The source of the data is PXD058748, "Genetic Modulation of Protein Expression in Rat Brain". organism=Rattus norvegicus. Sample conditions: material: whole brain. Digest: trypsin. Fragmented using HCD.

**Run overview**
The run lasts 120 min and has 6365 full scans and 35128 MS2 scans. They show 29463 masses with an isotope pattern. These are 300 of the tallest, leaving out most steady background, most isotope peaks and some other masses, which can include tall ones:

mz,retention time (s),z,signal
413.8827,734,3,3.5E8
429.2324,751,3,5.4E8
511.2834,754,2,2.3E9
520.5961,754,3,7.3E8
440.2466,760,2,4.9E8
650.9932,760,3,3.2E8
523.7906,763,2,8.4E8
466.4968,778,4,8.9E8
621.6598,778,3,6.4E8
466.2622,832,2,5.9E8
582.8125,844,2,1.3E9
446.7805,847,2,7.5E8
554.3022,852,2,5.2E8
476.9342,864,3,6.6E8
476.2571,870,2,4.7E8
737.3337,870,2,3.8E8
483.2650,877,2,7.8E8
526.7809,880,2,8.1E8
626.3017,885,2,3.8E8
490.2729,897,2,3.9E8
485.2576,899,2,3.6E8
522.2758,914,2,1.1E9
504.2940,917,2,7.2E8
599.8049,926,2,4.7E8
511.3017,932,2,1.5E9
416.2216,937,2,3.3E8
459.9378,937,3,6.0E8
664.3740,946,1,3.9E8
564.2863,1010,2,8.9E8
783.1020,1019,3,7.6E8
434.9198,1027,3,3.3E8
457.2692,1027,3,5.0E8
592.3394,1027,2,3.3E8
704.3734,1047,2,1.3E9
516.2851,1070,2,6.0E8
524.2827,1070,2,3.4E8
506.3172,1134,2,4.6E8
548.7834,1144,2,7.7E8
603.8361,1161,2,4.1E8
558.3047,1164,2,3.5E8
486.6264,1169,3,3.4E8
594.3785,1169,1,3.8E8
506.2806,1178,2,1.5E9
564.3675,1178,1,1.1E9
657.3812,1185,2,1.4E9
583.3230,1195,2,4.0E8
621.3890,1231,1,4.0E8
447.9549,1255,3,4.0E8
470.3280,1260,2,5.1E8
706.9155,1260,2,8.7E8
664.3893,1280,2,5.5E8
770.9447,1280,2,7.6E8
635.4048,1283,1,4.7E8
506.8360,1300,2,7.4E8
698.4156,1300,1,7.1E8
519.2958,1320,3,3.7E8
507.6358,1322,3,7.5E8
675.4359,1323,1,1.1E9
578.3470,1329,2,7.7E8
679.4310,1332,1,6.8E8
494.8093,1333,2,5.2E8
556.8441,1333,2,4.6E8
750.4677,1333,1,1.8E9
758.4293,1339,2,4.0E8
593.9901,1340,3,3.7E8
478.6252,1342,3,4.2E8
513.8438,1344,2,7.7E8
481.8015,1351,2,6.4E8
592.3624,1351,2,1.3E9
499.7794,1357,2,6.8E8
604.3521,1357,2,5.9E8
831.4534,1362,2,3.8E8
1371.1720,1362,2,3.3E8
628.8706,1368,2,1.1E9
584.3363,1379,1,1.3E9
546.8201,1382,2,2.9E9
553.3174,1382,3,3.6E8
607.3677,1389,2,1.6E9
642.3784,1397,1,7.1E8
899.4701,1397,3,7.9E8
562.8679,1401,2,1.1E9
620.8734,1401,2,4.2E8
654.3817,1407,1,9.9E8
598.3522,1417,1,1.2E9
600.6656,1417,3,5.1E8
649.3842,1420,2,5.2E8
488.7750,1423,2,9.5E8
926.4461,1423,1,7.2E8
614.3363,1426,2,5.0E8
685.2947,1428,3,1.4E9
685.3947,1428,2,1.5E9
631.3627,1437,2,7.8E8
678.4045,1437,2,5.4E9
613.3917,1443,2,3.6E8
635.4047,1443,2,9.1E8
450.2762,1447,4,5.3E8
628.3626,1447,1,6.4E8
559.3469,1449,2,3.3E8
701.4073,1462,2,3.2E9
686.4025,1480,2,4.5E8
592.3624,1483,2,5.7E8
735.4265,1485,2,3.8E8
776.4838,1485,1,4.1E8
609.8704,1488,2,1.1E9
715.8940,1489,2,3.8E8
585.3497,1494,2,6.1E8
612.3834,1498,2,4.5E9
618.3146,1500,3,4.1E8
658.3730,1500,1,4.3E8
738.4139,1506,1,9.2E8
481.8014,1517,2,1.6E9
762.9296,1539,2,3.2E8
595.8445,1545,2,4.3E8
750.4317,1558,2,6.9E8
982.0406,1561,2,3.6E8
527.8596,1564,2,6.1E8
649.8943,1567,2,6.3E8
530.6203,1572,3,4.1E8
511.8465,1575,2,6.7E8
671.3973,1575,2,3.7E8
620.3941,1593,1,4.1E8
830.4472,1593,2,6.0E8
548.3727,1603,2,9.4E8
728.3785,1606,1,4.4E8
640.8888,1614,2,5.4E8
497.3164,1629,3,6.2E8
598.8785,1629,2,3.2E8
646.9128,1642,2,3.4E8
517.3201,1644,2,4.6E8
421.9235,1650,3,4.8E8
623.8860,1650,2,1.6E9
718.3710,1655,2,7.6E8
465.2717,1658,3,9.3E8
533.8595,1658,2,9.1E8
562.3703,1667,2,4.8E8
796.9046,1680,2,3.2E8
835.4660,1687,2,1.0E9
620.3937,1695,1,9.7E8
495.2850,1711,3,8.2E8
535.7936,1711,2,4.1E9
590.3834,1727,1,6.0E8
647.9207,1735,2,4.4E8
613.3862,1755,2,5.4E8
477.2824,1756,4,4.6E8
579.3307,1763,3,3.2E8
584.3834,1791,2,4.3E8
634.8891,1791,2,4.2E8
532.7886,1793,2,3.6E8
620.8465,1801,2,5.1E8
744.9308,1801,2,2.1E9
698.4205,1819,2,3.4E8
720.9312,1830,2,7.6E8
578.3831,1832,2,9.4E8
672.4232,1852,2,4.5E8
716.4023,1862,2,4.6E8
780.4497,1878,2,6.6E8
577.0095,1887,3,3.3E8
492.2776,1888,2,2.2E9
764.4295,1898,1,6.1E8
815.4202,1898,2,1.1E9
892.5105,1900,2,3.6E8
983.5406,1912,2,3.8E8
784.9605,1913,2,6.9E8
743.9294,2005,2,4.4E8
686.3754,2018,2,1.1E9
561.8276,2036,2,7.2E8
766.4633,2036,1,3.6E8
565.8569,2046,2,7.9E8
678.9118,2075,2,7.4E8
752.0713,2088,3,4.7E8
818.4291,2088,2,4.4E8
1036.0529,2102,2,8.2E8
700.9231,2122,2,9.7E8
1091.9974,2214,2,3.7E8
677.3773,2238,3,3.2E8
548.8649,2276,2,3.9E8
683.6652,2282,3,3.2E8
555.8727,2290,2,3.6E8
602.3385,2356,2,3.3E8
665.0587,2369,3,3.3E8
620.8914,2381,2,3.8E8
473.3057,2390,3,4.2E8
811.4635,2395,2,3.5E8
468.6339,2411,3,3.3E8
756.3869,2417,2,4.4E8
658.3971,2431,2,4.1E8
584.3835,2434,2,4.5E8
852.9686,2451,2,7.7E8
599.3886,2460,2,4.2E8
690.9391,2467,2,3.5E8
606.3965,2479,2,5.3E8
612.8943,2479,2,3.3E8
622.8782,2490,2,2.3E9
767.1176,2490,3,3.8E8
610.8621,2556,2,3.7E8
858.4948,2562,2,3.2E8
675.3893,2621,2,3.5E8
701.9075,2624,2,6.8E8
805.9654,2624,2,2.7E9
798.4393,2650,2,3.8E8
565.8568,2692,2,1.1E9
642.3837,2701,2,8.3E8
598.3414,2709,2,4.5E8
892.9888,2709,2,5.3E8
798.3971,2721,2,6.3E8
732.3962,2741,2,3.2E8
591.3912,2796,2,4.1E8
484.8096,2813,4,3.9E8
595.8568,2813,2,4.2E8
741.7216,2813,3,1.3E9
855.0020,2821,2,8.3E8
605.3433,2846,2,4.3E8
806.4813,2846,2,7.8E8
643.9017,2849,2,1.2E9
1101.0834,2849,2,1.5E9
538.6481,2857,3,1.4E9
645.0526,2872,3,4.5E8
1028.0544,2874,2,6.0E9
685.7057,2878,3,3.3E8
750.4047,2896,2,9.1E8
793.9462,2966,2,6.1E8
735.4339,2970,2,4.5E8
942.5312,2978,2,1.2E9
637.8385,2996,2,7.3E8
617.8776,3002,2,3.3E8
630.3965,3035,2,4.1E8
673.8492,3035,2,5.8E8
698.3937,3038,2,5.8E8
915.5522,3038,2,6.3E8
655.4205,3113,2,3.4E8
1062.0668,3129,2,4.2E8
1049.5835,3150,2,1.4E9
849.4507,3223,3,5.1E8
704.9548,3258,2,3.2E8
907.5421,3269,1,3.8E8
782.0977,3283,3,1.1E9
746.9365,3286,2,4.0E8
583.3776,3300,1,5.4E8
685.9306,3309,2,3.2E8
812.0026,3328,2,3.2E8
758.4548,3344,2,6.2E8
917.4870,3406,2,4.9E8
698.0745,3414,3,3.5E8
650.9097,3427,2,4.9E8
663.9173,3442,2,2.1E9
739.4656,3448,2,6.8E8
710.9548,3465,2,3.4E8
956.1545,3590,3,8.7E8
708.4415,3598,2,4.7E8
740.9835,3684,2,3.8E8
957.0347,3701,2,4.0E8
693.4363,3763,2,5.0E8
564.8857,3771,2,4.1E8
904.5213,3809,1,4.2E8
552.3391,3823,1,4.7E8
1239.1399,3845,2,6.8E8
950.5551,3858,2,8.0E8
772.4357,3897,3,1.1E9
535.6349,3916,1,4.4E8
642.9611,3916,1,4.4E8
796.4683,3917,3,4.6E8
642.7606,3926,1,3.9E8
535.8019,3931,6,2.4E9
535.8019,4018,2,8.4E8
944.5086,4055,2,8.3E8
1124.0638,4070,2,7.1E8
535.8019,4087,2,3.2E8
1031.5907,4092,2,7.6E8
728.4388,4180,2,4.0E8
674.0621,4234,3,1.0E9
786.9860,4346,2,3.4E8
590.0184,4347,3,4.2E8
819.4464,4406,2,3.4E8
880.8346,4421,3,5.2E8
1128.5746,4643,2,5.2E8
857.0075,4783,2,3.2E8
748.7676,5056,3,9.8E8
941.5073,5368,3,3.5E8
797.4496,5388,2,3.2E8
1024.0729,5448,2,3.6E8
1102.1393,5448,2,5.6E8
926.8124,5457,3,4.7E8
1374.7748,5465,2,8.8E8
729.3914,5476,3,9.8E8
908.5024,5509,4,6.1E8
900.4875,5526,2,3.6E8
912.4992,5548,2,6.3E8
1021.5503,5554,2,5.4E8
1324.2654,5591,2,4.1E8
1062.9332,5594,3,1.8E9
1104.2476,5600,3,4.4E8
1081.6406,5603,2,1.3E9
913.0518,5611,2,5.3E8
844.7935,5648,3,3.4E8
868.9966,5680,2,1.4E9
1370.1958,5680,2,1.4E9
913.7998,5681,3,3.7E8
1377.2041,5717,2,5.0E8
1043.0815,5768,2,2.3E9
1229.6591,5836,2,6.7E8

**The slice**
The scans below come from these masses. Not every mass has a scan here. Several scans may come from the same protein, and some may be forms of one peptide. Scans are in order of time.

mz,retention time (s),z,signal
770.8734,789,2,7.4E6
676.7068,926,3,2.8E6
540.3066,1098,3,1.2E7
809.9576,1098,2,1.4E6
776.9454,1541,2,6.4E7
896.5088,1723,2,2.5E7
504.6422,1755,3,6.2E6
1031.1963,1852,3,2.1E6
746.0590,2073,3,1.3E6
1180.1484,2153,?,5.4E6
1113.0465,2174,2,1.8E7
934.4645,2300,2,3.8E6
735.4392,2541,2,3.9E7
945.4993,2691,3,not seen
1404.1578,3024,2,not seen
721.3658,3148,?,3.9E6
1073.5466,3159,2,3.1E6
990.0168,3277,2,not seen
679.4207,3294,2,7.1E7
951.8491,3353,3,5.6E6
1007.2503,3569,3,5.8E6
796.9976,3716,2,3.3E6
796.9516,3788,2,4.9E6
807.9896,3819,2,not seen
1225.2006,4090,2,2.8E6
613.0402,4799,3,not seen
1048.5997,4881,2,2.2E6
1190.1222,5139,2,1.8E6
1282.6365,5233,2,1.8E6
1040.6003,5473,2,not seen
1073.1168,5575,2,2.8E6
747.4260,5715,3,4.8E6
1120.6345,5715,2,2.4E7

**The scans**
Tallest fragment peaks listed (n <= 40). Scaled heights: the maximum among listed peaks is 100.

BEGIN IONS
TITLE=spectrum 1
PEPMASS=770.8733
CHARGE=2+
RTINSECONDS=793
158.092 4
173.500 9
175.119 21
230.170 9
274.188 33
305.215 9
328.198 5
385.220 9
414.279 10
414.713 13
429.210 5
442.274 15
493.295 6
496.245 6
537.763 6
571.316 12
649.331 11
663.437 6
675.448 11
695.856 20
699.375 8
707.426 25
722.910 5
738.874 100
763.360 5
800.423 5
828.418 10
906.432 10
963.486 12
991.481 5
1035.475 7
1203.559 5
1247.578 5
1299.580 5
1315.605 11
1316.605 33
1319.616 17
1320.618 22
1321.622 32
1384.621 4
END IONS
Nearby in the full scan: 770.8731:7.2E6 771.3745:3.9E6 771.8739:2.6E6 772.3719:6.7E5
Likeliest peptide: [TMTpro]-HEQEYM[Oxidation]EVR
Match probability: 0.99
Protein: Transmembrane emp24 domain-containing protein 2 (Tmed2, Q63524)
Fragment assignments: 158.092 (y1-NH3), 175.119 (y1), 274.188 (y2), 305.215 (cleaved tag), 385.220 (y3-H2O), 414.279 (a1), 414.713 (b4(2+)), 442.274 (b1), 496.245 (b5(2+)), 571.316 (b2), 649.331 (y5-CH4SO), 699.375 (b3), 738.874 (precursor-CH4SO(2+)), 800.423 (a4), 828.418 (b4), 906.432 (y7-CH4SO), 963.486 (a5), 991.481 (b5), 1035.475 (y8-CH4SO), 1203.559 (b7-CH4SO)

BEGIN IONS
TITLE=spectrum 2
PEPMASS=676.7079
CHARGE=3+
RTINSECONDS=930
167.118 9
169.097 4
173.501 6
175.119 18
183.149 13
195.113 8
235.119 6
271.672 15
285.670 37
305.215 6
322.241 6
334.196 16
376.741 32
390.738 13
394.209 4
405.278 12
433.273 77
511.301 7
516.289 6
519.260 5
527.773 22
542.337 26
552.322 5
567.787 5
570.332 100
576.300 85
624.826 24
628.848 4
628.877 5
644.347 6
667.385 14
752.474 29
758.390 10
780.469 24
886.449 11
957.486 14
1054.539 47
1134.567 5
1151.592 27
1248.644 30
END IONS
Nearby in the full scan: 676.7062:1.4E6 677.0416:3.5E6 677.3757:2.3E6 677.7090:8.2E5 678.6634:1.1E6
Likeliest peptide: [TMTpro]-QHPLPPPAQNQNQVR
Match probability: 0.99
Protein: Zyxin (Zyx, D4A7U1)
Fragment assignments: 167.118 (internal-PP-CO), 169.097 (internal-PA), 175.119 (y1), 195.113 (internal-PP), 235.119 (internal-HP), 285.670 (b2(2+)), 305.215 (cleaved tag), 334.196 (b3(2+)), 390.738 (b4(2+)), 394.209 (internal-PPAQ), 405.278 (a1), 433.273 (b1), 516.289 (y4), 519.260 (y9-NH3(2+)), 527.773 (y9(2+)), 542.337 (a2), 552.322 (b2-H2O), 567.787 (y10-NH3(2+)), 570.332 (b2), 576.300 (y10(2+)), 624.826 (y11(2+)), 644.347 (y5), 667.385 (b3), 752.474 (a4), 758.390 (y6), 780.469 (b4), 886.449 (y7), 957.486 (y8), 1054.539 (y9), 1134.567 (y10-NH3), 1151.592 (y10), 1248.644 (y11)

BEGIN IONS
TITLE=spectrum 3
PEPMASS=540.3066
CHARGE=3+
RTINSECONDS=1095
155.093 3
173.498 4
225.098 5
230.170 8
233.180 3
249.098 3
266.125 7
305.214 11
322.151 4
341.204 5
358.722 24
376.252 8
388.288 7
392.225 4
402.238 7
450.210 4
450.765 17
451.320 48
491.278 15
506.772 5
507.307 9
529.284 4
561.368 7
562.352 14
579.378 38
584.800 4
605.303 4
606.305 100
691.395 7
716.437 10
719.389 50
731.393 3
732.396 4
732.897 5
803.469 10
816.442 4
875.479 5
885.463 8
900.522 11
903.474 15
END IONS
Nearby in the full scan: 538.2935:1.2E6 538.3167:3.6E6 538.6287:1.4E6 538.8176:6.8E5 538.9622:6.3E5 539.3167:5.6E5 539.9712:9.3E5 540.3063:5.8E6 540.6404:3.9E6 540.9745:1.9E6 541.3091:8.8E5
Likeliest peptide: [TMTpro]-ADDLPSHQK[TMTpro]
Match probability: 0.99
Protein: Serine/threonine-protein kinase LMTK2 (Lmtk2, D3ZBH5)
Fragment assignments: 225.098 (internal-SH), 266.125 (internal-HQ), 305.214 (cleaved tag), 322.151 (internal-PSH), 358.722 (y3(2+)), 376.252 (b1), 402.238 (y4(2+)), 450.210 (internal-PSHQ), 450.765 (y5(2+)), 451.320 (y1), 491.278 (b2), 507.307 (y6(2+)), 561.368 (y2-H2O), 562.352 (y2-NH3), 579.378 (y2), 584.800 (b8(2+)), 606.305 (b3), 691.395 (a4), 716.437 (y3), 719.389 (b4), 803.469 (y4), 816.442 (b5), 875.479 (a6), 885.463 (b6-H2O), 900.522 (y5), 903.474 (b6)

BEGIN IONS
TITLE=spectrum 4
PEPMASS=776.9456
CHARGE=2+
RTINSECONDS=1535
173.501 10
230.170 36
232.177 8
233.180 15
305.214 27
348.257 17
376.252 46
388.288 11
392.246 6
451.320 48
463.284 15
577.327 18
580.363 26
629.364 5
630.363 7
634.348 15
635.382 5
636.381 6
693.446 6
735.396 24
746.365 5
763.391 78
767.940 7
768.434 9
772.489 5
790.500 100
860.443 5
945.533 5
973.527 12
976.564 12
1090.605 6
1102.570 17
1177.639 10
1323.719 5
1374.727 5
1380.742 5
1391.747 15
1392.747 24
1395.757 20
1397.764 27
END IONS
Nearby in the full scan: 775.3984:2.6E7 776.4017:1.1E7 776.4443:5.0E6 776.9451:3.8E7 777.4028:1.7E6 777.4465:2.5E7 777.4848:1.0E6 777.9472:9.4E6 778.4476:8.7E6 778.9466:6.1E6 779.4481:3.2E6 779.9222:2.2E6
Likeliest peptide: [TMTpro]-ASNGEPLEK[TMTpro]
Match probability: 0.99
Protein: Migration and invasion enhancer 1 (Mien1, D3ZSU7)
Fragment assignments: 305.214 (cleaved tag), 348.257 (a1), 376.252 (b1), 451.320 (y1), 463.284 (b2), 577.327 (b3), 580.363 (y2), 634.348 (b4), 693.446 (y3), 735.396 (a5), 746.365 (b5-NH3), 763.391 (b5), 767.940 (precursor-H2O(2+)), 768.434 (precursor-NH3(2+)), 772.489 (y4-H2O), 790.500 (y4), 860.443 (b6), 945.533 (a7), 973.527 (b7), 976.564 (y6), 1090.605 (y7), 1102.570 (b8), 1177.639 (y8)

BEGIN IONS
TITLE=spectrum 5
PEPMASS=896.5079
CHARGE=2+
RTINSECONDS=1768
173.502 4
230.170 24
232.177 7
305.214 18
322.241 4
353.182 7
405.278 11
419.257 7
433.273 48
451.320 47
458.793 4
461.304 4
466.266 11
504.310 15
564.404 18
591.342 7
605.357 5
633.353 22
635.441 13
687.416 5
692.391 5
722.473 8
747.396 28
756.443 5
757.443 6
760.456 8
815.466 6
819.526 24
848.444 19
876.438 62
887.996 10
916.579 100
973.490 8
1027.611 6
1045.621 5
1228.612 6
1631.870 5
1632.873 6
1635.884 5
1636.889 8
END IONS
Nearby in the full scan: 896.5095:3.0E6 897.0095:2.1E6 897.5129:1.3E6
Likeliest peptide: [TMTpro]-QAENEPPSALK[TMTpro]
Match probability: 0.99
Protein: Secretogranin-2 (Scg2, P10362)
Fragment assignments: 305.214 (cleaved tag), 353.182 (internal-PPSA), 405.278 (a1), 433.273 (b1), 451.320 (y1), 458.793 (y6(2+)), 466.266 (internal-PPSAL), 504.310 (b2), 564.404 (y2), 605.357 (a3), 633.353 (b3), 635.441 (y3), 722.473 (y4), 747.396 (b4), 819.526 (y5), 848.444 (a5), 876.438 (b5), 887.996 (precursor-NH3(2+)), 916.579 (y6), 973.490 (b6), 1027.611 (y7-H2O), 1045.621 (y7), 1228.612 (b9)

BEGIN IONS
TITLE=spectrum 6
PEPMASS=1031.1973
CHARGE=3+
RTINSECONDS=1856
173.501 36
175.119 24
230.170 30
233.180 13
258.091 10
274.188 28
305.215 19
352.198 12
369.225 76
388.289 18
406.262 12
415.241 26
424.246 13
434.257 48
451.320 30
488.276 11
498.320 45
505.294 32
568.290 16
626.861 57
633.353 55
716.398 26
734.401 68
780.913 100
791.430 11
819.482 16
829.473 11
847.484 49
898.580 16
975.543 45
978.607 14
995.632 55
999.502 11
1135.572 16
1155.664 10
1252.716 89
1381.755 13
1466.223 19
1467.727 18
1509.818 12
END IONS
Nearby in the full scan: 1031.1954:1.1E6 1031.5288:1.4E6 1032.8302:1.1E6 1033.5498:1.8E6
Likeliest peptide: [TMTpro]-EAQTLQC[Carbamidomethyl]TSSTAQEPC[Carbamidomethyl]PPK[TMTpro]PPR
Match probability: 0.99
Protein: C2 calcium-dependent domain containing 2 (C2cd2, A6IQH6)
Fragment assignments: 175.119 (y1), 258.091 (internal-PC[Carbamidomethyl]), 305.215 (cleaved tag), 352.198 (y3-NH3), 369.225 (y3), 406.262 (a1), 434.257 (b1), 498.320 (y6(2+)), 505.294 (b2), 626.861 (y8(2+)), 633.353 (b3), 734.401 (b4), 829.473 (b5-H2O), 847.484 (b5), 898.580 (y5), 975.543 (b6), 978.607 (y6-NH3), 995.632 (y6), 1135.572 (b7), 1155.664 (y7), 1252.716 (y8), 1381.755 (y9), 1509.818 (y10)

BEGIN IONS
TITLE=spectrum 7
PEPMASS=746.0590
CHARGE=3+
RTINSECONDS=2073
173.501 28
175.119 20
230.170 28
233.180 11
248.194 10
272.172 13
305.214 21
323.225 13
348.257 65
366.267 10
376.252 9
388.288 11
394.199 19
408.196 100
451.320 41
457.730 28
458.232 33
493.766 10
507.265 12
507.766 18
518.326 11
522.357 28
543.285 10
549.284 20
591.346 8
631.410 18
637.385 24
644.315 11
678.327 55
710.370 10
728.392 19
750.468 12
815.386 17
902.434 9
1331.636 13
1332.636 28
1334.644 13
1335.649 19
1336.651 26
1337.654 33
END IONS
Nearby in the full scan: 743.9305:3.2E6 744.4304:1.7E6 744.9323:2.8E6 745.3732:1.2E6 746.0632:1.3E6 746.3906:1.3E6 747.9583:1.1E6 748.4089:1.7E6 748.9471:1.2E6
Likeliest peptide: [TMTpro]-EDEHVVASDAELDAK[TMTpro]
Match probability: 0.99
Protein: Islet cell autoantigen 1-like protein (Ica1l, Q6RUG5)
Fragment assignments: 305.214 (cleaved tag), 408.196 (b4(2+)), 451.320 (y1), 457.730 (b5(2+)), 507.265 (b6(2+)), 522.357 (y2), 549.284 (b2), 637.385 (y3), 678.327 (b3), 750.468 (y4), 815.386 (b4)

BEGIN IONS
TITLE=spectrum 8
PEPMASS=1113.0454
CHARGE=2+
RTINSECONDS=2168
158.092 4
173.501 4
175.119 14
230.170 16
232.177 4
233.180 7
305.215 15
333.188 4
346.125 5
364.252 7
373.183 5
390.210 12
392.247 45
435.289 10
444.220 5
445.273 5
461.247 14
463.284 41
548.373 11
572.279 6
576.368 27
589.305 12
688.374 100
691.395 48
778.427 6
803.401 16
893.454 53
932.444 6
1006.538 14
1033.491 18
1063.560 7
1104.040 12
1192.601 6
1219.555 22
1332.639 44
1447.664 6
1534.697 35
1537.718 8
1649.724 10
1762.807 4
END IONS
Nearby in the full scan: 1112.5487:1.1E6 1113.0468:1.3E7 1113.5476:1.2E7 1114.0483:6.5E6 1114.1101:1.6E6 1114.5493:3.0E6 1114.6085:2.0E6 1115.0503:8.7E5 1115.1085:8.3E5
Likeliest peptide: [TMTpro]-SAIDSDIGETEDVQAGGTR
Match probability: 0.99
Protein: ATP-binding cassette, subfamily A (ABC1), member 8a (Abca8a, D3ZCF8)
Fragment assignments: 158.092 (y1-NH3), 175.119 (y1), 305.215 (cleaved tag), 333.188 (y3), 346.125 (internal-TED), 364.252 (a1), 373.183 (y4-NH3), 390.210 (y4), 392.247 (b1), 435.289 (a2), 444.220 (y5-NH3), 445.273 (b2-H2O), 461.247 (y5), 463.284 (b2), 548.373 (a3), 572.279 (y6-NH3), 576.368 (b3), 589.305 (y6), 688.374 (y7), 691.395 (b4), 778.427 (b5), 803.401 (y8), 893.454 (b6), 932.444 (y9), 1006.538 (b7), 1033.491 (y10), 1063.560 (b8), 1104.040 (precursor-H2O(2+)), 1192.601 (b9), 1219.555 (y12), 1332.639 (y13), 1447.664 (y14), 1534.697 (y15), 1537.718 (b12), 1649.724 (y16), 1762.807 (y17)

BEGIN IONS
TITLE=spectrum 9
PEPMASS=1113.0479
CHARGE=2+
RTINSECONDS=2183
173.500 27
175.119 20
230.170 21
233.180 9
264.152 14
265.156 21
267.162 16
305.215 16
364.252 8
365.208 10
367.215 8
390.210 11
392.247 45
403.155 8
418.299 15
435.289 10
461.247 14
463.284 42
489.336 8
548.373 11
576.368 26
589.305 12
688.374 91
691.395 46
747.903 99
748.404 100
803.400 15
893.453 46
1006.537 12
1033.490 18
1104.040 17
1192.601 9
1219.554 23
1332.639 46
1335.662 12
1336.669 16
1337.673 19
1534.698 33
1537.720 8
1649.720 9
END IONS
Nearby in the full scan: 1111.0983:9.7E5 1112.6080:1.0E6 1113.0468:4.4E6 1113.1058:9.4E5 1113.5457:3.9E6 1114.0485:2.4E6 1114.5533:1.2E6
The same precursor as scan 8 and at about the same time. The peaks in common include that scan's y6, y7, y8, y10, y12, y13, y15 and y16.
Likeliest peptide: [TMTpro]-SAIDSDIGETEDVQAGGTR
Match probability: 0.99
Protein: ATP-binding cassette, subfamily A (ABC1), member 8a (Abca8a, D3ZCF8)
Fragment assignments: 175.119 (y1), 305.215 (cleaved tag), 364.252 (a1), 390.210 (y4), 392.247 (b1), 435.289 (a2), 461.247 (y5), 463.284 (b2), 548.373 (a3), 576.368 (b3), 589.305 (y6), 688.374 (y7), 691.395 (b4), 803.400 (y8), 893.453 (b6), 1006.537 (b7), 1033.490 (y10), 1104.040 (precursor-H2O(2+)), 1192.601 (b9), 1219.554 (y12), 1332.639 (y13), 1534.698 (y15), 1537.720 (b12), 1649.720 (y16)

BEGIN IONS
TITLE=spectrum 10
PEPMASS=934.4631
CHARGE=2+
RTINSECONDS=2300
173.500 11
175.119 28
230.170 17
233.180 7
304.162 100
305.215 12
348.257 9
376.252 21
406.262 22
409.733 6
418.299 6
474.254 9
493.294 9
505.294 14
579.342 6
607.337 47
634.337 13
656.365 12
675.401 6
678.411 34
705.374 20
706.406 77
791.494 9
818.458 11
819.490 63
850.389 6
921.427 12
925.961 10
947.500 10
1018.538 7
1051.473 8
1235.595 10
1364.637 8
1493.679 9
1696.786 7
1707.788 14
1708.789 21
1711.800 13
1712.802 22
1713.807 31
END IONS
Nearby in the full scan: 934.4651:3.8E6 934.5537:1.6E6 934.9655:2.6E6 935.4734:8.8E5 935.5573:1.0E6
Likeliest peptide: [TMTpro]-AEEALEASSAVSDER
Match probability: 0.99
Protein: PAXIP1-associated glutamate-rich protein 1 (Pagr1, Q5M865)
Fragment assignments: 175.119 (y1), 304.162 (y2), 305.215 (cleaved tag), 348.257 (a1), 376.252 (b1), 505.294 (b2), 634.337 (b3), 705.374 (b4), 818.458 (b5), 850.389 (y8), 921.427 (y9), 947.500 (b6), 1018.538 (b7)

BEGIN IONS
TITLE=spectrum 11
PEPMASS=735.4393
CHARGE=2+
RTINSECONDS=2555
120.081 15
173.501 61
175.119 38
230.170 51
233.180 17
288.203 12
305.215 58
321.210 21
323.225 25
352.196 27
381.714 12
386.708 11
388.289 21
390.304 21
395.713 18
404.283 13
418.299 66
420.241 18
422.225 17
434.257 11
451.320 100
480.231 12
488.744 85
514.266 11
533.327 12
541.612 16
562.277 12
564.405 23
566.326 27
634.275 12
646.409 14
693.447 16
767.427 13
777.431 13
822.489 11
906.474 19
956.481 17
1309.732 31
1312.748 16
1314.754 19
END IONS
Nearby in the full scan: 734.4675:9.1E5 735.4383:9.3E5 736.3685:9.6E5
Likeliest peptide: [TMTpro]-LTEEELK[TMTpro]
Match probability: 0.45
Close rivals: [TMTpro]-ITEEELK[TMTpro] - 0.45; [TMTpro]-LTEEEIK[TMTpro] - 0.05
Protein: Arginine--tRNA ligase, cytoplasmic (Rars1, P40329) (or a close relative)
Fragment assignments (best match): 305.215 (cleaved tag), 390.304 (a1), 418.299 (b1), 451.320 (y1), 564.405 (y2), 693.447 (y3), 777.431 (b4), 822.489 (y4), 906.474 (b5)

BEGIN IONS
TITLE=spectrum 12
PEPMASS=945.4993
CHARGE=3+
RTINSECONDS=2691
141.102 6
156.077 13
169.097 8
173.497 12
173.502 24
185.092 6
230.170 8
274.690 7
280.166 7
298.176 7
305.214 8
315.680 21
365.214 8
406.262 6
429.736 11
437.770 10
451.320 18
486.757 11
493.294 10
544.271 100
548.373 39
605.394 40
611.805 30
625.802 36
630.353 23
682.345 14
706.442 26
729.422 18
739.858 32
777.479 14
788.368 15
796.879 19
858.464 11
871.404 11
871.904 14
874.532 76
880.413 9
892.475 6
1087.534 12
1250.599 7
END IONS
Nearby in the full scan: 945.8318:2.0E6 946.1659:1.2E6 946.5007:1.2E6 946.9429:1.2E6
Likeliest peptide: [TMTpro]-TSHVENDYIDNPSLAPATGPK[TMTpro]
Match probability: 0.99
Protein: Sprouty RTK signaling antagonist 4 (Spry4, D3ZJA3)
Fragment assignments: 141.102 (internal-AP-CO), 169.097 (internal-AP), 185.092 (internal-PS), 274.690 (y2(2+)), 280.166 (internal-PSL-H2O), 298.176 (internal-PSL), 305.214 (cleaved tag), 315.680 (b3(2+)), 365.214 (b4(2+)), 406.262 (b1), 429.736 (b5(2+)), 437.770 (y6(2+)), 451.320 (y1), 486.757 (b6(2+)), 493.294 (b2), 544.271 (b7(2+)), 548.373 (y2), 605.394 (y3), 625.802 (b8(2+)), 630.353 (b3), 682.345 (b9(2+)), 706.442 (y4), 729.422 (b4), 739.858 (b10(2+)), 777.479 (y5), 788.368 (b11-NH3(2+)), 796.879 (b11(2+)), 858.464 (b5), 874.532 (y6), 880.413 (b13-NH3(2+)), 1087.534 (b7), 1250.599 (b8)

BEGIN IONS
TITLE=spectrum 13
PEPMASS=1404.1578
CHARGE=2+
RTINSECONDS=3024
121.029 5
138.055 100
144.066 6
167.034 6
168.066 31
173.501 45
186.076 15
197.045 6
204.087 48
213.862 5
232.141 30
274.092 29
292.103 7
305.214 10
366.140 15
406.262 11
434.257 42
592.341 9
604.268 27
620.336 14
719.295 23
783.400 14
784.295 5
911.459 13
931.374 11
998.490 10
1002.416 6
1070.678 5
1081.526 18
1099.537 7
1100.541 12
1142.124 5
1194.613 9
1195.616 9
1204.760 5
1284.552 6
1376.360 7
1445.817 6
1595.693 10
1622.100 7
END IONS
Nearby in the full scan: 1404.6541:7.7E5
Likeliest peptide: [TMTpro]-EWYQSTIPQSPSPAPDDQEDGR
Match probability: 0.99
Protein: 3',5'-cyclic-AMP phosphodiesterase 4D (Pde4d, P14270)
Fragment assignments: 232.141 (y2), 305.214 (cleaved tag), 406.262 (a1), 434.257 (b1), 592.341 (a2), 604.268 (y5), 620.336 (b2), 719.295 (y6), 783.400 (b3), 911.459 (b4), 931.374 (y8), 998.490 (b5), 1002.416 (y9), 1081.526 (b6-H2O), 1099.537 (b6), 1194.613 (b7-H2O), 1195.616 (b7-H2O iso1), 1595.693 (y15)

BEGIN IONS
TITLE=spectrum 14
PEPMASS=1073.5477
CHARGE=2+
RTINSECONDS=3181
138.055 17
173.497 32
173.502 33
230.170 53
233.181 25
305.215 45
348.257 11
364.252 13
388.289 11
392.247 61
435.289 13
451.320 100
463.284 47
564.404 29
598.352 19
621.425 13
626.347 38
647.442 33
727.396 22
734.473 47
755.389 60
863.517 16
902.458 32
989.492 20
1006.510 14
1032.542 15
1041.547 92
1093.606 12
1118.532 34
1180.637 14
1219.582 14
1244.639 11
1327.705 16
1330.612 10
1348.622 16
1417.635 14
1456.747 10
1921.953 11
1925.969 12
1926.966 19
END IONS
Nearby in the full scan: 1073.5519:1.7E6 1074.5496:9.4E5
Likeliest peptide: [TMTpro]-SAYEFSETESM[Oxidation]LK[TMTpro]
Match probability: 0.99
Protein: Leukotriene A-4 hydrolase (Lta4h, P30349)
Fragment assignments: 305.215 (cleaved tag), 364.252 (a1), 392.247 (b1), 435.289 (a2), 451.320 (y1), 463.284 (b2), 564.404 (y2), 598.352 (a3), 626.347 (b3), 647.442 (y3-CH4SO), 727.396 (a4), 734.473 (y4-CH4SO), 755.389 (b4), 863.517 (y5-CH4SO), 902.458 (b5), 989.492 (b6), 1041.547 (precursor-CH4SO(2+)), 1093.606 (y7-CH4SO), 1118.532 (b7), 1180.637 (y8-CH4SO), 1219.582 (b8), 1244.639 (y8), 1327.705 (y9-CH4SO), 1330.612 (b9-H2O), 1348.622 (b9), 1417.635 (b10-H2O), 1456.747 (y10-CH4SO)

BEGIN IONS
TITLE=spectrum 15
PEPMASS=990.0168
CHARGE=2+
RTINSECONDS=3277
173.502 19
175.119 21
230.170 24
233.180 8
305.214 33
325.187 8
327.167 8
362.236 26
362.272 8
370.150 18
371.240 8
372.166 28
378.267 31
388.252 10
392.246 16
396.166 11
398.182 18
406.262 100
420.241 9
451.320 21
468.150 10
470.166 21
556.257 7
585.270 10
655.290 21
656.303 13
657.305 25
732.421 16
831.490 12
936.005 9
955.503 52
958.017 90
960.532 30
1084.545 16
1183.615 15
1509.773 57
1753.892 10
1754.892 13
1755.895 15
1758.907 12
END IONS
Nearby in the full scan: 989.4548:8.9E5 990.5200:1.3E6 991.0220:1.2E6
Likeliest peptide: [TMTpro]-TPTQVEPLNMEIM[Oxidation]R
Match probability: 0.45
Close rivals: [TMTpro]-TPTQVEPLNM[Oxidation]EIMR - 0.45
Protein: ATP-binding cassette, subfamily A (ABC1), member 8a (Abca8a, D3ZCF8)
Fragment assignments (best match): 175.119 (y1), 305.214 (cleaved tag), 325.187 (internal-PLN), 327.167 (internal-PTQ), 371.240 (y3-CH4SO), 378.267 (a1), 406.262 (b1), 585.270 (internal-PLNME), 732.421 (b4), 831.490 (b5), 955.503 (y8-CH4SO), 958.017 (precursor-CH4SO(2+)), 960.532 (b6), 1084.545 (y9-CH4SO), 1183.615 (y10-CH4SO), 1509.773 (y13-CH4SO)

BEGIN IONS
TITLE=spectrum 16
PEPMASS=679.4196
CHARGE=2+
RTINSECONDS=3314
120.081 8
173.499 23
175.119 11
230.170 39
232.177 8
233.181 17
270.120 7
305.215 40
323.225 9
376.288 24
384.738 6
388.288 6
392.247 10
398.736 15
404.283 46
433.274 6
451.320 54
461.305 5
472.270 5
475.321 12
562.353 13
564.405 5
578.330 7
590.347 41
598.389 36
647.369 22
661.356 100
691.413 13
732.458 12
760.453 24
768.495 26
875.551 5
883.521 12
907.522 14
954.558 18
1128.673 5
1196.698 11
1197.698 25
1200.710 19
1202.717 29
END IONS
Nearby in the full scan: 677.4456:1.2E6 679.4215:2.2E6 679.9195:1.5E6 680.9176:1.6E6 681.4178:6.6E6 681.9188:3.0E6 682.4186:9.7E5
Likeliest peptide: [TMTpro]-VADGIFK[TMTpro]
Match probability: 0.45
Close rivals: [TMTpro]-VAGDIFK[TMTpro] - 0.30
Fragment assignments (best match): 120.081 (imm F), 305.215 (cleaved tag), 376.288 (a1), 404.283 (b1), 451.320 (y1), 475.321 (b2), 562.353 (a3), 590.347 (b3), 598.389 (y2), 647.369 (b4), 732.458 (a5), 760.453 (b5), 768.495 (y4), 883.521 (y5), 907.522 (b6), 954.558 (y6)

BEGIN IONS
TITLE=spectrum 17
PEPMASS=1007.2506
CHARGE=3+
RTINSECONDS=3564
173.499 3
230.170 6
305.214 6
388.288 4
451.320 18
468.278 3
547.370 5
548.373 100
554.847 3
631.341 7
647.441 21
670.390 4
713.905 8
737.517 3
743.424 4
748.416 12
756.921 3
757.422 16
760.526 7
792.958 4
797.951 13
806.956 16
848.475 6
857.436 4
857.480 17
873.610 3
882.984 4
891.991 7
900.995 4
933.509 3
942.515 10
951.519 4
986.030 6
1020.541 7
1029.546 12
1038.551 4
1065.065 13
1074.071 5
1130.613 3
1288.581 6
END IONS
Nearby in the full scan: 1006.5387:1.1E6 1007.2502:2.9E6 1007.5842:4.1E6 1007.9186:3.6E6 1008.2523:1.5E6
Likeliest peptide: [TMTpro]-K[TMTpro]LEESGSSSVTSTSSALIVPK[TMTpro]
Match probability: 0.99
Protein: Transcriptional regulator ATRX (Atrx, A0A8I6GFB1)
Fragment assignments: 305.214 (cleaved tag), 451.320 (y1), 548.373 (y2), 554.847 (b4(2+)), 647.441 (y3), 670.390 (b7(2+)), 713.905 (b8(2+)), 737.517 (b1), 748.416 (b9-H2O(2+)), 757.422 (b9(2+)), 760.526 (y4), 797.951 (b10-H2O(2+)), 806.956 (b10(2+)), 848.475 (b11-H2O(2+)), 857.480 (b11(2+)), 873.610 (y5), 891.991 (b12-H2O(2+)), 900.995 (b12(2+)), 942.515 (b13-H2O(2+)), 951.519 (b13(2+)), 986.030 (b14-H2O(2+)), 1029.546 (b15-H2O(2+)), 1038.551 (b15(2+)), 1065.065 (b16-H2O(2+)), 1074.071 (b16(2+)), 1130.613 (b17(2+))

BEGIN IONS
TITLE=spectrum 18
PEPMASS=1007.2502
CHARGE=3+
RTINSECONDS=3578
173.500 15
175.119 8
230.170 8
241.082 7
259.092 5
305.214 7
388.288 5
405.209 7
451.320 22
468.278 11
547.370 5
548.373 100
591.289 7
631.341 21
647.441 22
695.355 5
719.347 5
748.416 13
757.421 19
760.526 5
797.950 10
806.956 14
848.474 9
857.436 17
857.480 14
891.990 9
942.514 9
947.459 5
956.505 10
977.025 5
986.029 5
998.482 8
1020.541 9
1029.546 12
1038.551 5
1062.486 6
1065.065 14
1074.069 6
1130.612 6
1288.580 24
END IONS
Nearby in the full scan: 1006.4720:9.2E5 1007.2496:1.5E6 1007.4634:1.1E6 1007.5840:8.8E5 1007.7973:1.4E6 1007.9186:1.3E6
Same precursor as scan 17 and at about the same time. The peaks in common include scan 17's b11(2+), b15(2+), b16(2+), b17(2+), y1, y2, y3 and y4.
Likeliest peptide: [TMTpro]-K[TMTpro]LEESGSSSVTSTSSALIVPK[TMTpro]
Match probability: 0.90
Protein: Transcriptional regulator ATRX (Atrx, A0A8I6GFB1)
Fragment assignments: 241.082 (internal-EE-H2O), 259.092 (internal-EE), 305.214 (cleaved tag), 451.320 (y1), 548.373 (y2), 647.441 (y3), 748.416 (b9-H2O(2+)), 757.421 (b9(2+)), 760.526 (y4), 797.950 (b10-H2O(2+)), 806.956 (b10(2+)), 848.474 (b11-H2O(2+)), 857.480 (b11(2+)), 891.990 (b12-H2O(2+)), 942.514 (b13-H2O(2+)), 986.029 (b14-H2O(2+)), 1029.546 (b15-H2O(2+)), 1038.551 (b15(2+)), 1065.065 (b16-H2O(2+)), 1074.069 (b16(2+)), 1130.612 (b17(2+))

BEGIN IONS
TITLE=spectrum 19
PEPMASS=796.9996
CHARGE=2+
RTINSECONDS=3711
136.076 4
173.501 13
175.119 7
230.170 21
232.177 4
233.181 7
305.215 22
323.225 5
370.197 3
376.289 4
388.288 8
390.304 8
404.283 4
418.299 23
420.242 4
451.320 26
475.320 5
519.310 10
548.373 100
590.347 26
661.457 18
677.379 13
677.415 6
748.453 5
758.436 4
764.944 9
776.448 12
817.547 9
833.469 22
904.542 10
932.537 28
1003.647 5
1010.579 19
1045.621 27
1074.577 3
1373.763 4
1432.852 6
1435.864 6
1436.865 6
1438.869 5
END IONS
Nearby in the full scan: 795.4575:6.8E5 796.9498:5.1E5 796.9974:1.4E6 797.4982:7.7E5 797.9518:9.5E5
Likeliest peptide: [TMTpro]-LGDSVGVLPK[TMTpro]
Match probability: 0.99
Protein: protein-serine/threonine phosphatase (Ssh2, A0ABK0L091)
Fragment assignments: 305.215 (cleaved tag), 390.304 (a1), 418.299 (b1), 451.320 (y1), 475.320 (b2), 548.373 (y2), 590.347 (b3), 661.457 (y3), 677.379 (b4), 748.453 (a5), 758.436 (b5-H2O), 776.448 (b5), 817.547 (y5), 833.469 (b6), 904.542 (a7), 932.537 (b7), 1003.647 (y7), 1045.621 (b8)

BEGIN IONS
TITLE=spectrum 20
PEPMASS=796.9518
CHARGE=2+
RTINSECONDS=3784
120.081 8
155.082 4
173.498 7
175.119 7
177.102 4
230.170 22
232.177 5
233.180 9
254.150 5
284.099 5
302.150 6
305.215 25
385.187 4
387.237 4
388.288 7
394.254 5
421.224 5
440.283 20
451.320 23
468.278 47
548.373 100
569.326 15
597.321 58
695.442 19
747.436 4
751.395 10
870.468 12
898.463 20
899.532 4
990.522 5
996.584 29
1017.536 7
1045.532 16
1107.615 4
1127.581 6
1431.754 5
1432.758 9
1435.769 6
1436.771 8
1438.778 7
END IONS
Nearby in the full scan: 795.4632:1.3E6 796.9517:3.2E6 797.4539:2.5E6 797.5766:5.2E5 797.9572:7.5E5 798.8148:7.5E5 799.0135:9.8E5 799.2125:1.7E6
Likeliest peptide: [TMTpro]-YEPGFFPK[TMTpro]
Match probability: 0.99
Protein: DENN domain-containing protein 5A (Dennd5a, G3V7Q0)
Fragment assignments: 120.081 (imm F), 155.082 (internal-PG), 302.150 (internal-PGF), 305.215 (cleaved tag), 440.283 (a1), 451.320 (y1), 468.278 (b1), 548.373 (y2), 569.326 (a2), 597.321 (b2), 695.442 (y3), 751.395 (b4), 870.468 (a5), 898.463 (b5), 899.532 (y5), 996.584 (y6), 1017.536 (a6), 1045.532 (b6), 1107.615 (y7-H2O)

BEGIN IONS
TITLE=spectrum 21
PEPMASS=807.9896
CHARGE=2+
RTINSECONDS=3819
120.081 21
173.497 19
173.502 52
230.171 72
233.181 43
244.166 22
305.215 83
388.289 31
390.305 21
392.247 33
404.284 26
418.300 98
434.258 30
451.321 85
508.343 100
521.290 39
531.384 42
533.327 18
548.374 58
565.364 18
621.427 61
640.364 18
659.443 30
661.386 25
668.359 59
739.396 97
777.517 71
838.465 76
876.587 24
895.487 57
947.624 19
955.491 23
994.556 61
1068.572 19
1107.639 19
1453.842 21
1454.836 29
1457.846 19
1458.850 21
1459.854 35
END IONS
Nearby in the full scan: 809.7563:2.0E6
Likeliest peptide: [TMTpro]-SEFAVGVIGK[TMTpro]
Match probability: 0.99
Protein: Kelch-like protein 15 (Klhl15, D3ZA50)
Fragment assignments: 120.081 (imm F), 305.215 (cleaved tag), 392.247 (b1), 451.321 (y1), 508.343 (y2), 521.290 (b2), 621.427 (y3), 640.364 (a3), 668.359 (b3), 739.396 (b4), 777.517 (y5), 838.465 (b5), 876.587 (y6), 895.487 (b6), 947.624 (y7), 994.556 (b7), 1107.639 (b8)

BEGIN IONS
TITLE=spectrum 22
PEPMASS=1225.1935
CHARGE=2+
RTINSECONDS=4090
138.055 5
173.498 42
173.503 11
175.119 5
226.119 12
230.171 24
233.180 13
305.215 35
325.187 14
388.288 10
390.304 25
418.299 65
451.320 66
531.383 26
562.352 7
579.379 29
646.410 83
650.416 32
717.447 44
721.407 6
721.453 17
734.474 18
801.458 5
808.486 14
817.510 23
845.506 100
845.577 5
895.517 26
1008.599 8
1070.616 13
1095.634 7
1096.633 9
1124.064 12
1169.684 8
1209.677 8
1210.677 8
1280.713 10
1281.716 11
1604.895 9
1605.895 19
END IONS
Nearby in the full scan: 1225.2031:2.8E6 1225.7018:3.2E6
Likeliest peptide: [TMTpro]-LLDAQPQVANSLSSAAQK[TMTpro]
Match probability: 0.99
Protein: EH domain binding protein 1 (Ehbp1, F1LVX2)
Fragment assignments: 226.119 (internal-QP), 305.215 (cleaved tag), 325.187 (internal-PQV), 390.304 (a1), 418.299 (b1), 451.320 (y1), 531.383 (b2), 562.352 (y2-NH3), 579.379 (y2), 646.410 (b3), 650.416 (y3), 717.447 (b4), 721.453 (y4), 808.486 (y5), 817.510 (a5), 845.506 (b5), 895.517 (y6), 1008.599 (y7), 1070.616 (b7), 1095.634 (y8), 1096.633 (y8 iso1), 1169.684 (b8), 1209.677 (y9), 1210.677 (y9 iso1), 1280.713 (y10), 1281.716 (y10 iso1), 1604.895 (y13)

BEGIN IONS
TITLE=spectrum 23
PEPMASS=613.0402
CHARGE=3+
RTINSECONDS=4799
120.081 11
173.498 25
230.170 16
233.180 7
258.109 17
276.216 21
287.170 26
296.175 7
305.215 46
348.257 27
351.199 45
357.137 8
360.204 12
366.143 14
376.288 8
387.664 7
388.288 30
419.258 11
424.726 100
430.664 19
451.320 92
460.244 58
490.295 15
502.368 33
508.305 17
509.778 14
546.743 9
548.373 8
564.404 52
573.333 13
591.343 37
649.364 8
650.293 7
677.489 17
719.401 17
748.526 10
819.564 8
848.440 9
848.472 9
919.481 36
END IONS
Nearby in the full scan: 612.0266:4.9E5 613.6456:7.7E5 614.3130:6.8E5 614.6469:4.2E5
Likeliest peptide: [TMTpro]-NATQEAVAALLK[TMTpro]
Match probability: 0.99
Protein: Multiple PDZ domain protein (Mpdz, O55164)
Fragment assignments: 305.215 (cleaved tag), 419.258 (b1), 451.320 (y1), 490.295 (b2), 564.404 (y2), 573.333 (b3-H2O), 591.343 (b3), 677.489 (y3), 719.401 (b4), 748.526 (y4), 819.564 (y5), 848.440 (b5), 919.481 (b6)

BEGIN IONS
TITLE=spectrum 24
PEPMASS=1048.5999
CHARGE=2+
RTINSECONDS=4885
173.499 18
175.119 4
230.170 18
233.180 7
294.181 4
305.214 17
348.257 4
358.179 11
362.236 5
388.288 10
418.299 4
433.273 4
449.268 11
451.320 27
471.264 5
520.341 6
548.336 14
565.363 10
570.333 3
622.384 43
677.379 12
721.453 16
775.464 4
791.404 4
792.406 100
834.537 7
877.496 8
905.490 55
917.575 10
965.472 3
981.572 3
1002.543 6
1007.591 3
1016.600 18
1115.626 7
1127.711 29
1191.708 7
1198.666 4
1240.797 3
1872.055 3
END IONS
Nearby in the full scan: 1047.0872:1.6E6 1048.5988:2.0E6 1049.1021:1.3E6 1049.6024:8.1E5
Likeliest peptide: [TMTpro]-GSVEDIPIM[Oxidation]LVGNK[TMTpro]
Match probability: 0.99
Protein: DIRAS family GTPase 1 (Diras1, D4A304)
Fragment assignments: 305.214 (cleaved tag), 358.179 (internal-PIM[Oxidation]), 362.236 (b1), 449.268 (b2), 451.320 (y1), 471.264 (internal-IPIM[Oxidation]), 520.341 (a3), 548.336 (b3), 565.363 (y2), 570.333 (internal-PIM[Oxidation]LV), 622.384 (y3), 677.379 (b4), 721.453 (y4), 792.406 (b5), 834.537 (y5), 877.496 (a6), 905.490 (b6), 917.575 (y6-CH4SO), 981.572 (y6), 1002.543 (b7), 1016.600 (precursor-CH4SO(2+)), 1115.626 (b8), 1127.711 (y8-CH4SO), 1191.708 (y8), 1198.666 (b9-CH4SO), 1240.797 (y9-CH4SO)

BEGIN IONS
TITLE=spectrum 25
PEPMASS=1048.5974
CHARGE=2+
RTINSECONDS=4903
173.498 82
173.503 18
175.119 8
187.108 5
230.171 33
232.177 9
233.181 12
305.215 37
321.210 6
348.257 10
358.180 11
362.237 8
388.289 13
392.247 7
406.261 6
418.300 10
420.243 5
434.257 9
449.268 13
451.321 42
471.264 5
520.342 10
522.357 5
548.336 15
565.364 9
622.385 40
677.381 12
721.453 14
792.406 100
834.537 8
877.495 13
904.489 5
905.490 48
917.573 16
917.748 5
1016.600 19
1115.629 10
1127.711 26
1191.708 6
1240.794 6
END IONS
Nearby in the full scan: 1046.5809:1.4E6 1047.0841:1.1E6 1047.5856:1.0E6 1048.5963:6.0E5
The same precursor as scan 24 and at about the same time. The peaks in common include scan 24's b6, b8, y1, y2, y3, y4, y5 and y8.
Likeliest peptide: [TMTpro]-GSVEDIPIM[Oxidation]LVGNK[TMTpro]
Match probability: 0.99
Protein: DIRAS family GTPase 1 (Diras1, D4A304)
Fragment assignments: 187.108 (internal-SV), 305.215 (cleaved tag), 358.180 (internal-PIM[Oxidation]), 362.237 (b1), 449.268 (b2), 451.321 (y1), 471.264 (internal-IPIM[Oxidation]), 520.342 (a3), 548.336 (b3), 565.364 (y2), 622.385 (y3), 677.381 (b4), 721.453 (y4), 792.406 (b5), 834.537 (y5), 877.495 (a6), 905.490 (b6), 917.573 (y6-CH4SO), 1016.600 (precursor-CH4SO(2+)), 1115.629 (b8), 1127.711 (y8-CH4SO), 1191.708 (y8), 1240.794 (y9-CH4SO)

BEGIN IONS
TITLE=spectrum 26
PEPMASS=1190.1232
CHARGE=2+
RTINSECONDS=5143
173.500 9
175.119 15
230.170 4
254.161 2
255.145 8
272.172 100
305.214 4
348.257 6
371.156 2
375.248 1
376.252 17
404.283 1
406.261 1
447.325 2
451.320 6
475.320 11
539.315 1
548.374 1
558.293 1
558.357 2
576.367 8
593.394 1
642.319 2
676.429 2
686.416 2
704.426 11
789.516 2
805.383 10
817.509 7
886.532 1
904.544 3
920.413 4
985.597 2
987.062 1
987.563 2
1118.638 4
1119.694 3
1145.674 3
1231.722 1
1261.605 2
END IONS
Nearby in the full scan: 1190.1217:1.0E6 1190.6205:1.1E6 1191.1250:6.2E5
Likeliest peptide: [TMTpro]-AVTQISVDLIDDYPASDPR
Match probability: 0.99
Protein: Nuclear pore complex protein Nup133 (Nup133, D3Z8B2)
Fragment assignments: 175.119 (y1), 254.161 (y2-H2O), 255.145 (y2-NH3), 272.172 (y2), 305.214 (cleaved tag), 348.257 (a1), 371.156 (internal-PASD), 376.252 (b1), 447.325 (a2), 475.320 (b2), 548.374 (a3), 558.357 (b3-H2O), 576.367 (b3), 642.319 (y6), 676.429 (a4), 686.416 (b4-H2O), 704.426 (b4), 789.516 (a5), 805.383 (y7), 817.509 (b5), 886.532 (b6-H2O), 904.544 (b6), 920.413 (y8), 985.597 (b7-H2O), 1118.638 (b8), 1231.722 (b9), 1261.605 (y11)

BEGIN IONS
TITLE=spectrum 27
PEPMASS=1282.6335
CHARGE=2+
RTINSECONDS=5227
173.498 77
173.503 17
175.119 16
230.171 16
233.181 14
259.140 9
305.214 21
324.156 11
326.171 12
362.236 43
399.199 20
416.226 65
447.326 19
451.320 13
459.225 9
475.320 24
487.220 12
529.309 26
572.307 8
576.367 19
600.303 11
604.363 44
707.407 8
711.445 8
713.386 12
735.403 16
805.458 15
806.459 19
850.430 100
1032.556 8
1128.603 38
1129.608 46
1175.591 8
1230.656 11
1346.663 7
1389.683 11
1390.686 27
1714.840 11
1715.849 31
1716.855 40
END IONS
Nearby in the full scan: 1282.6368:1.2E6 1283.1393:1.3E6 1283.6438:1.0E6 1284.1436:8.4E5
Likeliest peptide: [TMTpro]-GLEMDPIDC[Carbamidomethyl]TPPEYILPGSR
Match probability: 0.99
Protein: Clustered mitochondria protein homolog (Cluh, A0A0U1RRV5)
Fragment assignments: 175.119 (y1), 305.214 (cleaved tag), 324.156 (internal-PPE), 326.171 (internal-DPI), 362.236 (b1), 399.199 (y4-NH3), 416.226 (y4), 447.326 (a2), 475.320 (b2), 487.220 (internal-PPEY), 529.309 (y5), 576.367 (a3), 600.303 (internal-PPEYI), 604.363 (b3), 707.407 (a4), 713.386 (internal-PPEYIL), 735.403 (b4), 805.458 (y7), 850.430 (b5), 1128.603 (y10), 1129.608 (y10 iso1), 1175.591 (b8), 1389.683 (y12), 1714.840 (y15)

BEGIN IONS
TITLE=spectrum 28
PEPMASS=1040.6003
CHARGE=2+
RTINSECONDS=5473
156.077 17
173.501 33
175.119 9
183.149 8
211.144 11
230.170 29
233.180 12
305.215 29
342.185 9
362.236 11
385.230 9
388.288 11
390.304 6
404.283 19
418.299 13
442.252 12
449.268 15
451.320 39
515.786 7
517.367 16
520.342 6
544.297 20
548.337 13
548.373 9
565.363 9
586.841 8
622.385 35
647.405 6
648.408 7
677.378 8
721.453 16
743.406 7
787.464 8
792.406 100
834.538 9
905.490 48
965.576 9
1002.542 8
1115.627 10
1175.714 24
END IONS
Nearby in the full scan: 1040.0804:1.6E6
Relative to scan 25, the neutral mass is about 15.99 Da lighter. The peaks in common include that scan's b5, b6, b8, y1, y2, y3, y4 and y5. Shifted by that mass: that scan's y8 to 1175.714.
Likeliest peptide: [TMTpro]-GSVEDIPIMLVGNK[TMTpro]
Match probability: 0.99
Protein: DIRAS family GTPase 1 (Diras1, D4A304)
Fragment assignments: 183.149 (internal-IP-CO), 211.144 (internal-IP), 305.215 (cleaved tag), 342.185 (internal-PIM), 362.236 (b1), 449.268 (b2), 451.320 (y1), 520.342 (a3), 548.337 (b3), 565.363 (y2), 622.385 (y3), 677.378 (b4), 721.453 (y4), 792.406 (b5), 834.538 (y5), 905.490 (b6), 965.576 (y6), 1002.542 (b7), 1115.627 (b8), 1175.714 (y8)

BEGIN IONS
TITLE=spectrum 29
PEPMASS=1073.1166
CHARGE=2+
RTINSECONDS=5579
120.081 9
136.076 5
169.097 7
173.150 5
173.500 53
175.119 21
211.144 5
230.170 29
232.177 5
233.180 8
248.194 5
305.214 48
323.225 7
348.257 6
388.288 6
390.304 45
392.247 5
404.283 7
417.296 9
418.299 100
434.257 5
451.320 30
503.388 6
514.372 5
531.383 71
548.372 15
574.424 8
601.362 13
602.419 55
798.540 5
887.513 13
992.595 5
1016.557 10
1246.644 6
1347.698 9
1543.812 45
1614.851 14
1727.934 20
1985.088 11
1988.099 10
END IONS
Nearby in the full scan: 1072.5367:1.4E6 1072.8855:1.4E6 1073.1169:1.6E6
Likeliest peptide: [TMTpro]-ILAPVTTEENMQILLR
Match probability: 0.99
Protein: Chaperone Ric-8B (Ric8b, Q80ZG0)
Fragment assignments: 169.097 (internal-AP), 175.119 (y1), 305.214 (cleaved tag), 390.304 (a1), 418.299 (b1), 503.388 (a2), 514.372 (y4), 531.383 (b2), 574.424 (a3), 602.419 (b3), 798.540 (b5), 887.513 (y7), 1016.557 (y8), 1246.644 (y10), 1347.698 (y11), 1543.812 (y13), 1614.851 (y14), 1727.934 (y15)

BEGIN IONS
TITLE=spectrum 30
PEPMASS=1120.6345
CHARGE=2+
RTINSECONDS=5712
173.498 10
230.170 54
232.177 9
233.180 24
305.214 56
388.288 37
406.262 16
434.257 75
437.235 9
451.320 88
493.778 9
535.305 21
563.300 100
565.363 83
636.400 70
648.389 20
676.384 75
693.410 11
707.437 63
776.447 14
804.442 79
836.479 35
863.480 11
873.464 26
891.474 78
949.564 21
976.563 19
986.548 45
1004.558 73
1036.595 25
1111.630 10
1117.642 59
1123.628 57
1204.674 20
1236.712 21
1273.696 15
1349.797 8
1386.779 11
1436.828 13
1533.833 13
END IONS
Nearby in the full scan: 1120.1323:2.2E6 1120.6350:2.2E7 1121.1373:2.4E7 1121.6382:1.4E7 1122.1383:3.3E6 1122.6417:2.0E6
Likeliest peptide: [TMTpro]-EELQSLISSLEAANK[TMTpro]
Match probability: 0.99
Protein: COMM domain containing 8 (Commd8, B0K015)
Fragment assignments: 305.214 (cleaved tag), 406.262 (a1), 434.257 (b1), 451.320 (y1), 535.305 (a2), 563.300 (b2), 565.363 (y2), 636.400 (y3), 648.389 (a3), 676.384 (b3), 707.437 (y4), 776.447 (a4), 804.442 (b4), 836.479 (y5), 863.480 (a5), 873.464 (b5-H2O), 891.474 (b5), 949.564 (y6), 976.563 (a6), 986.548 (b6-H2O), 1004.558 (b6), 1036.595 (y7), 1111.630 (precursor-H2O(2+)), 1117.642 (b7), 1123.628 (y8), 1204.674 (b8), 1236.712 (y9), 1273.696 (b9-H2O), 1349.797 (y10), 1386.779 (b10-H2O), 1436.828 (y11), 1533.833 (b11)

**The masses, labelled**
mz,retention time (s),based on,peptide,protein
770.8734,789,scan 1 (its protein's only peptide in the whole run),[TMTpro]-HEQEYM[Oxidation]EVR,Tmed2 (rests on one peptide)
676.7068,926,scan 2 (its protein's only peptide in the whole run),[TMTpro]-QHPLPPPAQNQNQVR,Zyx (rests on one peptide)
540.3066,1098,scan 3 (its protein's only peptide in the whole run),[TMTpro]-ADDLPSHQK[TMTpro],Lmtk2 (rests on one peptide)
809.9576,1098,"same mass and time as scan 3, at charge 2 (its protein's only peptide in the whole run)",[TMTpro]-ADDLPSHQK[TMTpro],Lmtk2 (rests on one peptide)
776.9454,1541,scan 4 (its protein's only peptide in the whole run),[TMTpro]-ASNGEPLEK[TMTpro],Mien1 (rests on one peptide)
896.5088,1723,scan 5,[TMTpro]-QAENEPPSALK[TMTpro],Scg2
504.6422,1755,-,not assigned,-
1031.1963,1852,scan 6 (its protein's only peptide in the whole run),[TMTpro]-EAQTLQC[Carbamidomethyl]TSSTAQEPC[Carbamidomethyl]PPK[TMTpro]PPR,C2cd2 (rests on one peptide)
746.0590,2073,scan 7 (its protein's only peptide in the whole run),[TMTpro]-EDEHVVASDAELDAK[TMTpro],Ica1l (rests on one peptide)
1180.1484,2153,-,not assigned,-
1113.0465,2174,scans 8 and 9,[TMTpro]-SAIDSDIGETEDVQAGGTR,Abca8a
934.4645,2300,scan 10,[TMTpro]-AEEALEASSAVSDER,Pagr1
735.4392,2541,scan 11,[TMTpro]-LTEEELK[TMTpro] (I or L uncertain),Rars1 (or a close relative)
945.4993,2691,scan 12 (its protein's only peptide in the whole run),[TMTpro]-TSHVENDYIDNPSLAPATGPK[TMTpro],Spry4 (rests on one peptide)
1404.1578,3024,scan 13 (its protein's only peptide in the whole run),[TMTpro]-EWYQSTIPQSPSPAPDDQEDGR,Pde4d (rests on one peptide)
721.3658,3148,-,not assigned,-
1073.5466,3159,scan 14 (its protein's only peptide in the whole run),[TMTpro]-SAYEFSETESM[Oxidation]LK[TMTpro],Lta4h (rests on one peptide)
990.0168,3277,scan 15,[TMTpro]-TPTQVEPLNMEIM[Oxidation]R (site uncertain),Abca8a
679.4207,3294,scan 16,[TMTpro]-VADGIFK[TMTpro] (only a guess),-
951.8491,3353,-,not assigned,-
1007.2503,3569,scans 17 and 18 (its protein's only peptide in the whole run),[TMTpro]-K[TMTpro]LEESGSSSVTSTSSALIVPK[TMTpro],Atrx (rests on one peptide)
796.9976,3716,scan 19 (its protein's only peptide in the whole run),[TMTpro]-LGDSVGVLPK[TMTpro],Ssh2 (rests on one peptide)
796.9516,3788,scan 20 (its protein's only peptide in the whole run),[TMTpro]-YEPGFFPK[TMTpro],Dennd5a (rests on one peptide)
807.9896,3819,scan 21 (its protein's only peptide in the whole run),[TMTpro]-SEFAVGVIGK[TMTpro],Klhl15 (rests on one peptide)
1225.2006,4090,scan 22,[TMTpro]-LLDAQPQVANSLSSAAQK[TMTpro],Ehbp1
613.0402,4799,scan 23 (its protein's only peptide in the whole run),[TMTpro]-NATQEAVAALLK[TMTpro],Mpdz (rests on one peptide)
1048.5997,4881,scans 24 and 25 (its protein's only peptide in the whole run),[TMTpro]-GSVEDIPIM[Oxidation]LVGNK[TMTpro],Diras1 (rests on one peptide)
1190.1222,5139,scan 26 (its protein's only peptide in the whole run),[TMTpro]-AVTQISVDLIDDYPASDPR,Nup133 (rests on one peptide)
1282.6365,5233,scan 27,[TMTpro]-GLEMDPIDC[Carbamidomethyl]TPPEYILPGSR,Cluh
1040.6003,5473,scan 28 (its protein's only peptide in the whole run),[TMTpro]-GSVEDIPIMLVGNK[TMTpro],Diras1 (rests on one peptide)
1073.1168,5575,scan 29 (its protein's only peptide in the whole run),[TMTpro]-ILAPVTTEENMQILLR,Ric8b (rests on one peptide)
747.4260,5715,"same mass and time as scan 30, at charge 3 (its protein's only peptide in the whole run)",[TMTpro]-EELQSLISSLEAANK[TMTpro],Commd8 (rests on one peptide)
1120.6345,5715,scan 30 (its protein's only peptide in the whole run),[TMTpro]-EELQSLISSLEAANK[TMTpro],Commd8 (rests on one peptide)

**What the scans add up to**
- Scans 8, 9 and 15: 2 peptides of ATP-binding cassette, subfamily A (ABC1), member 8a (Abca8a, D3ZCF8). These scans cover residues 798-816 and 1524-1537 of its 1624 residues.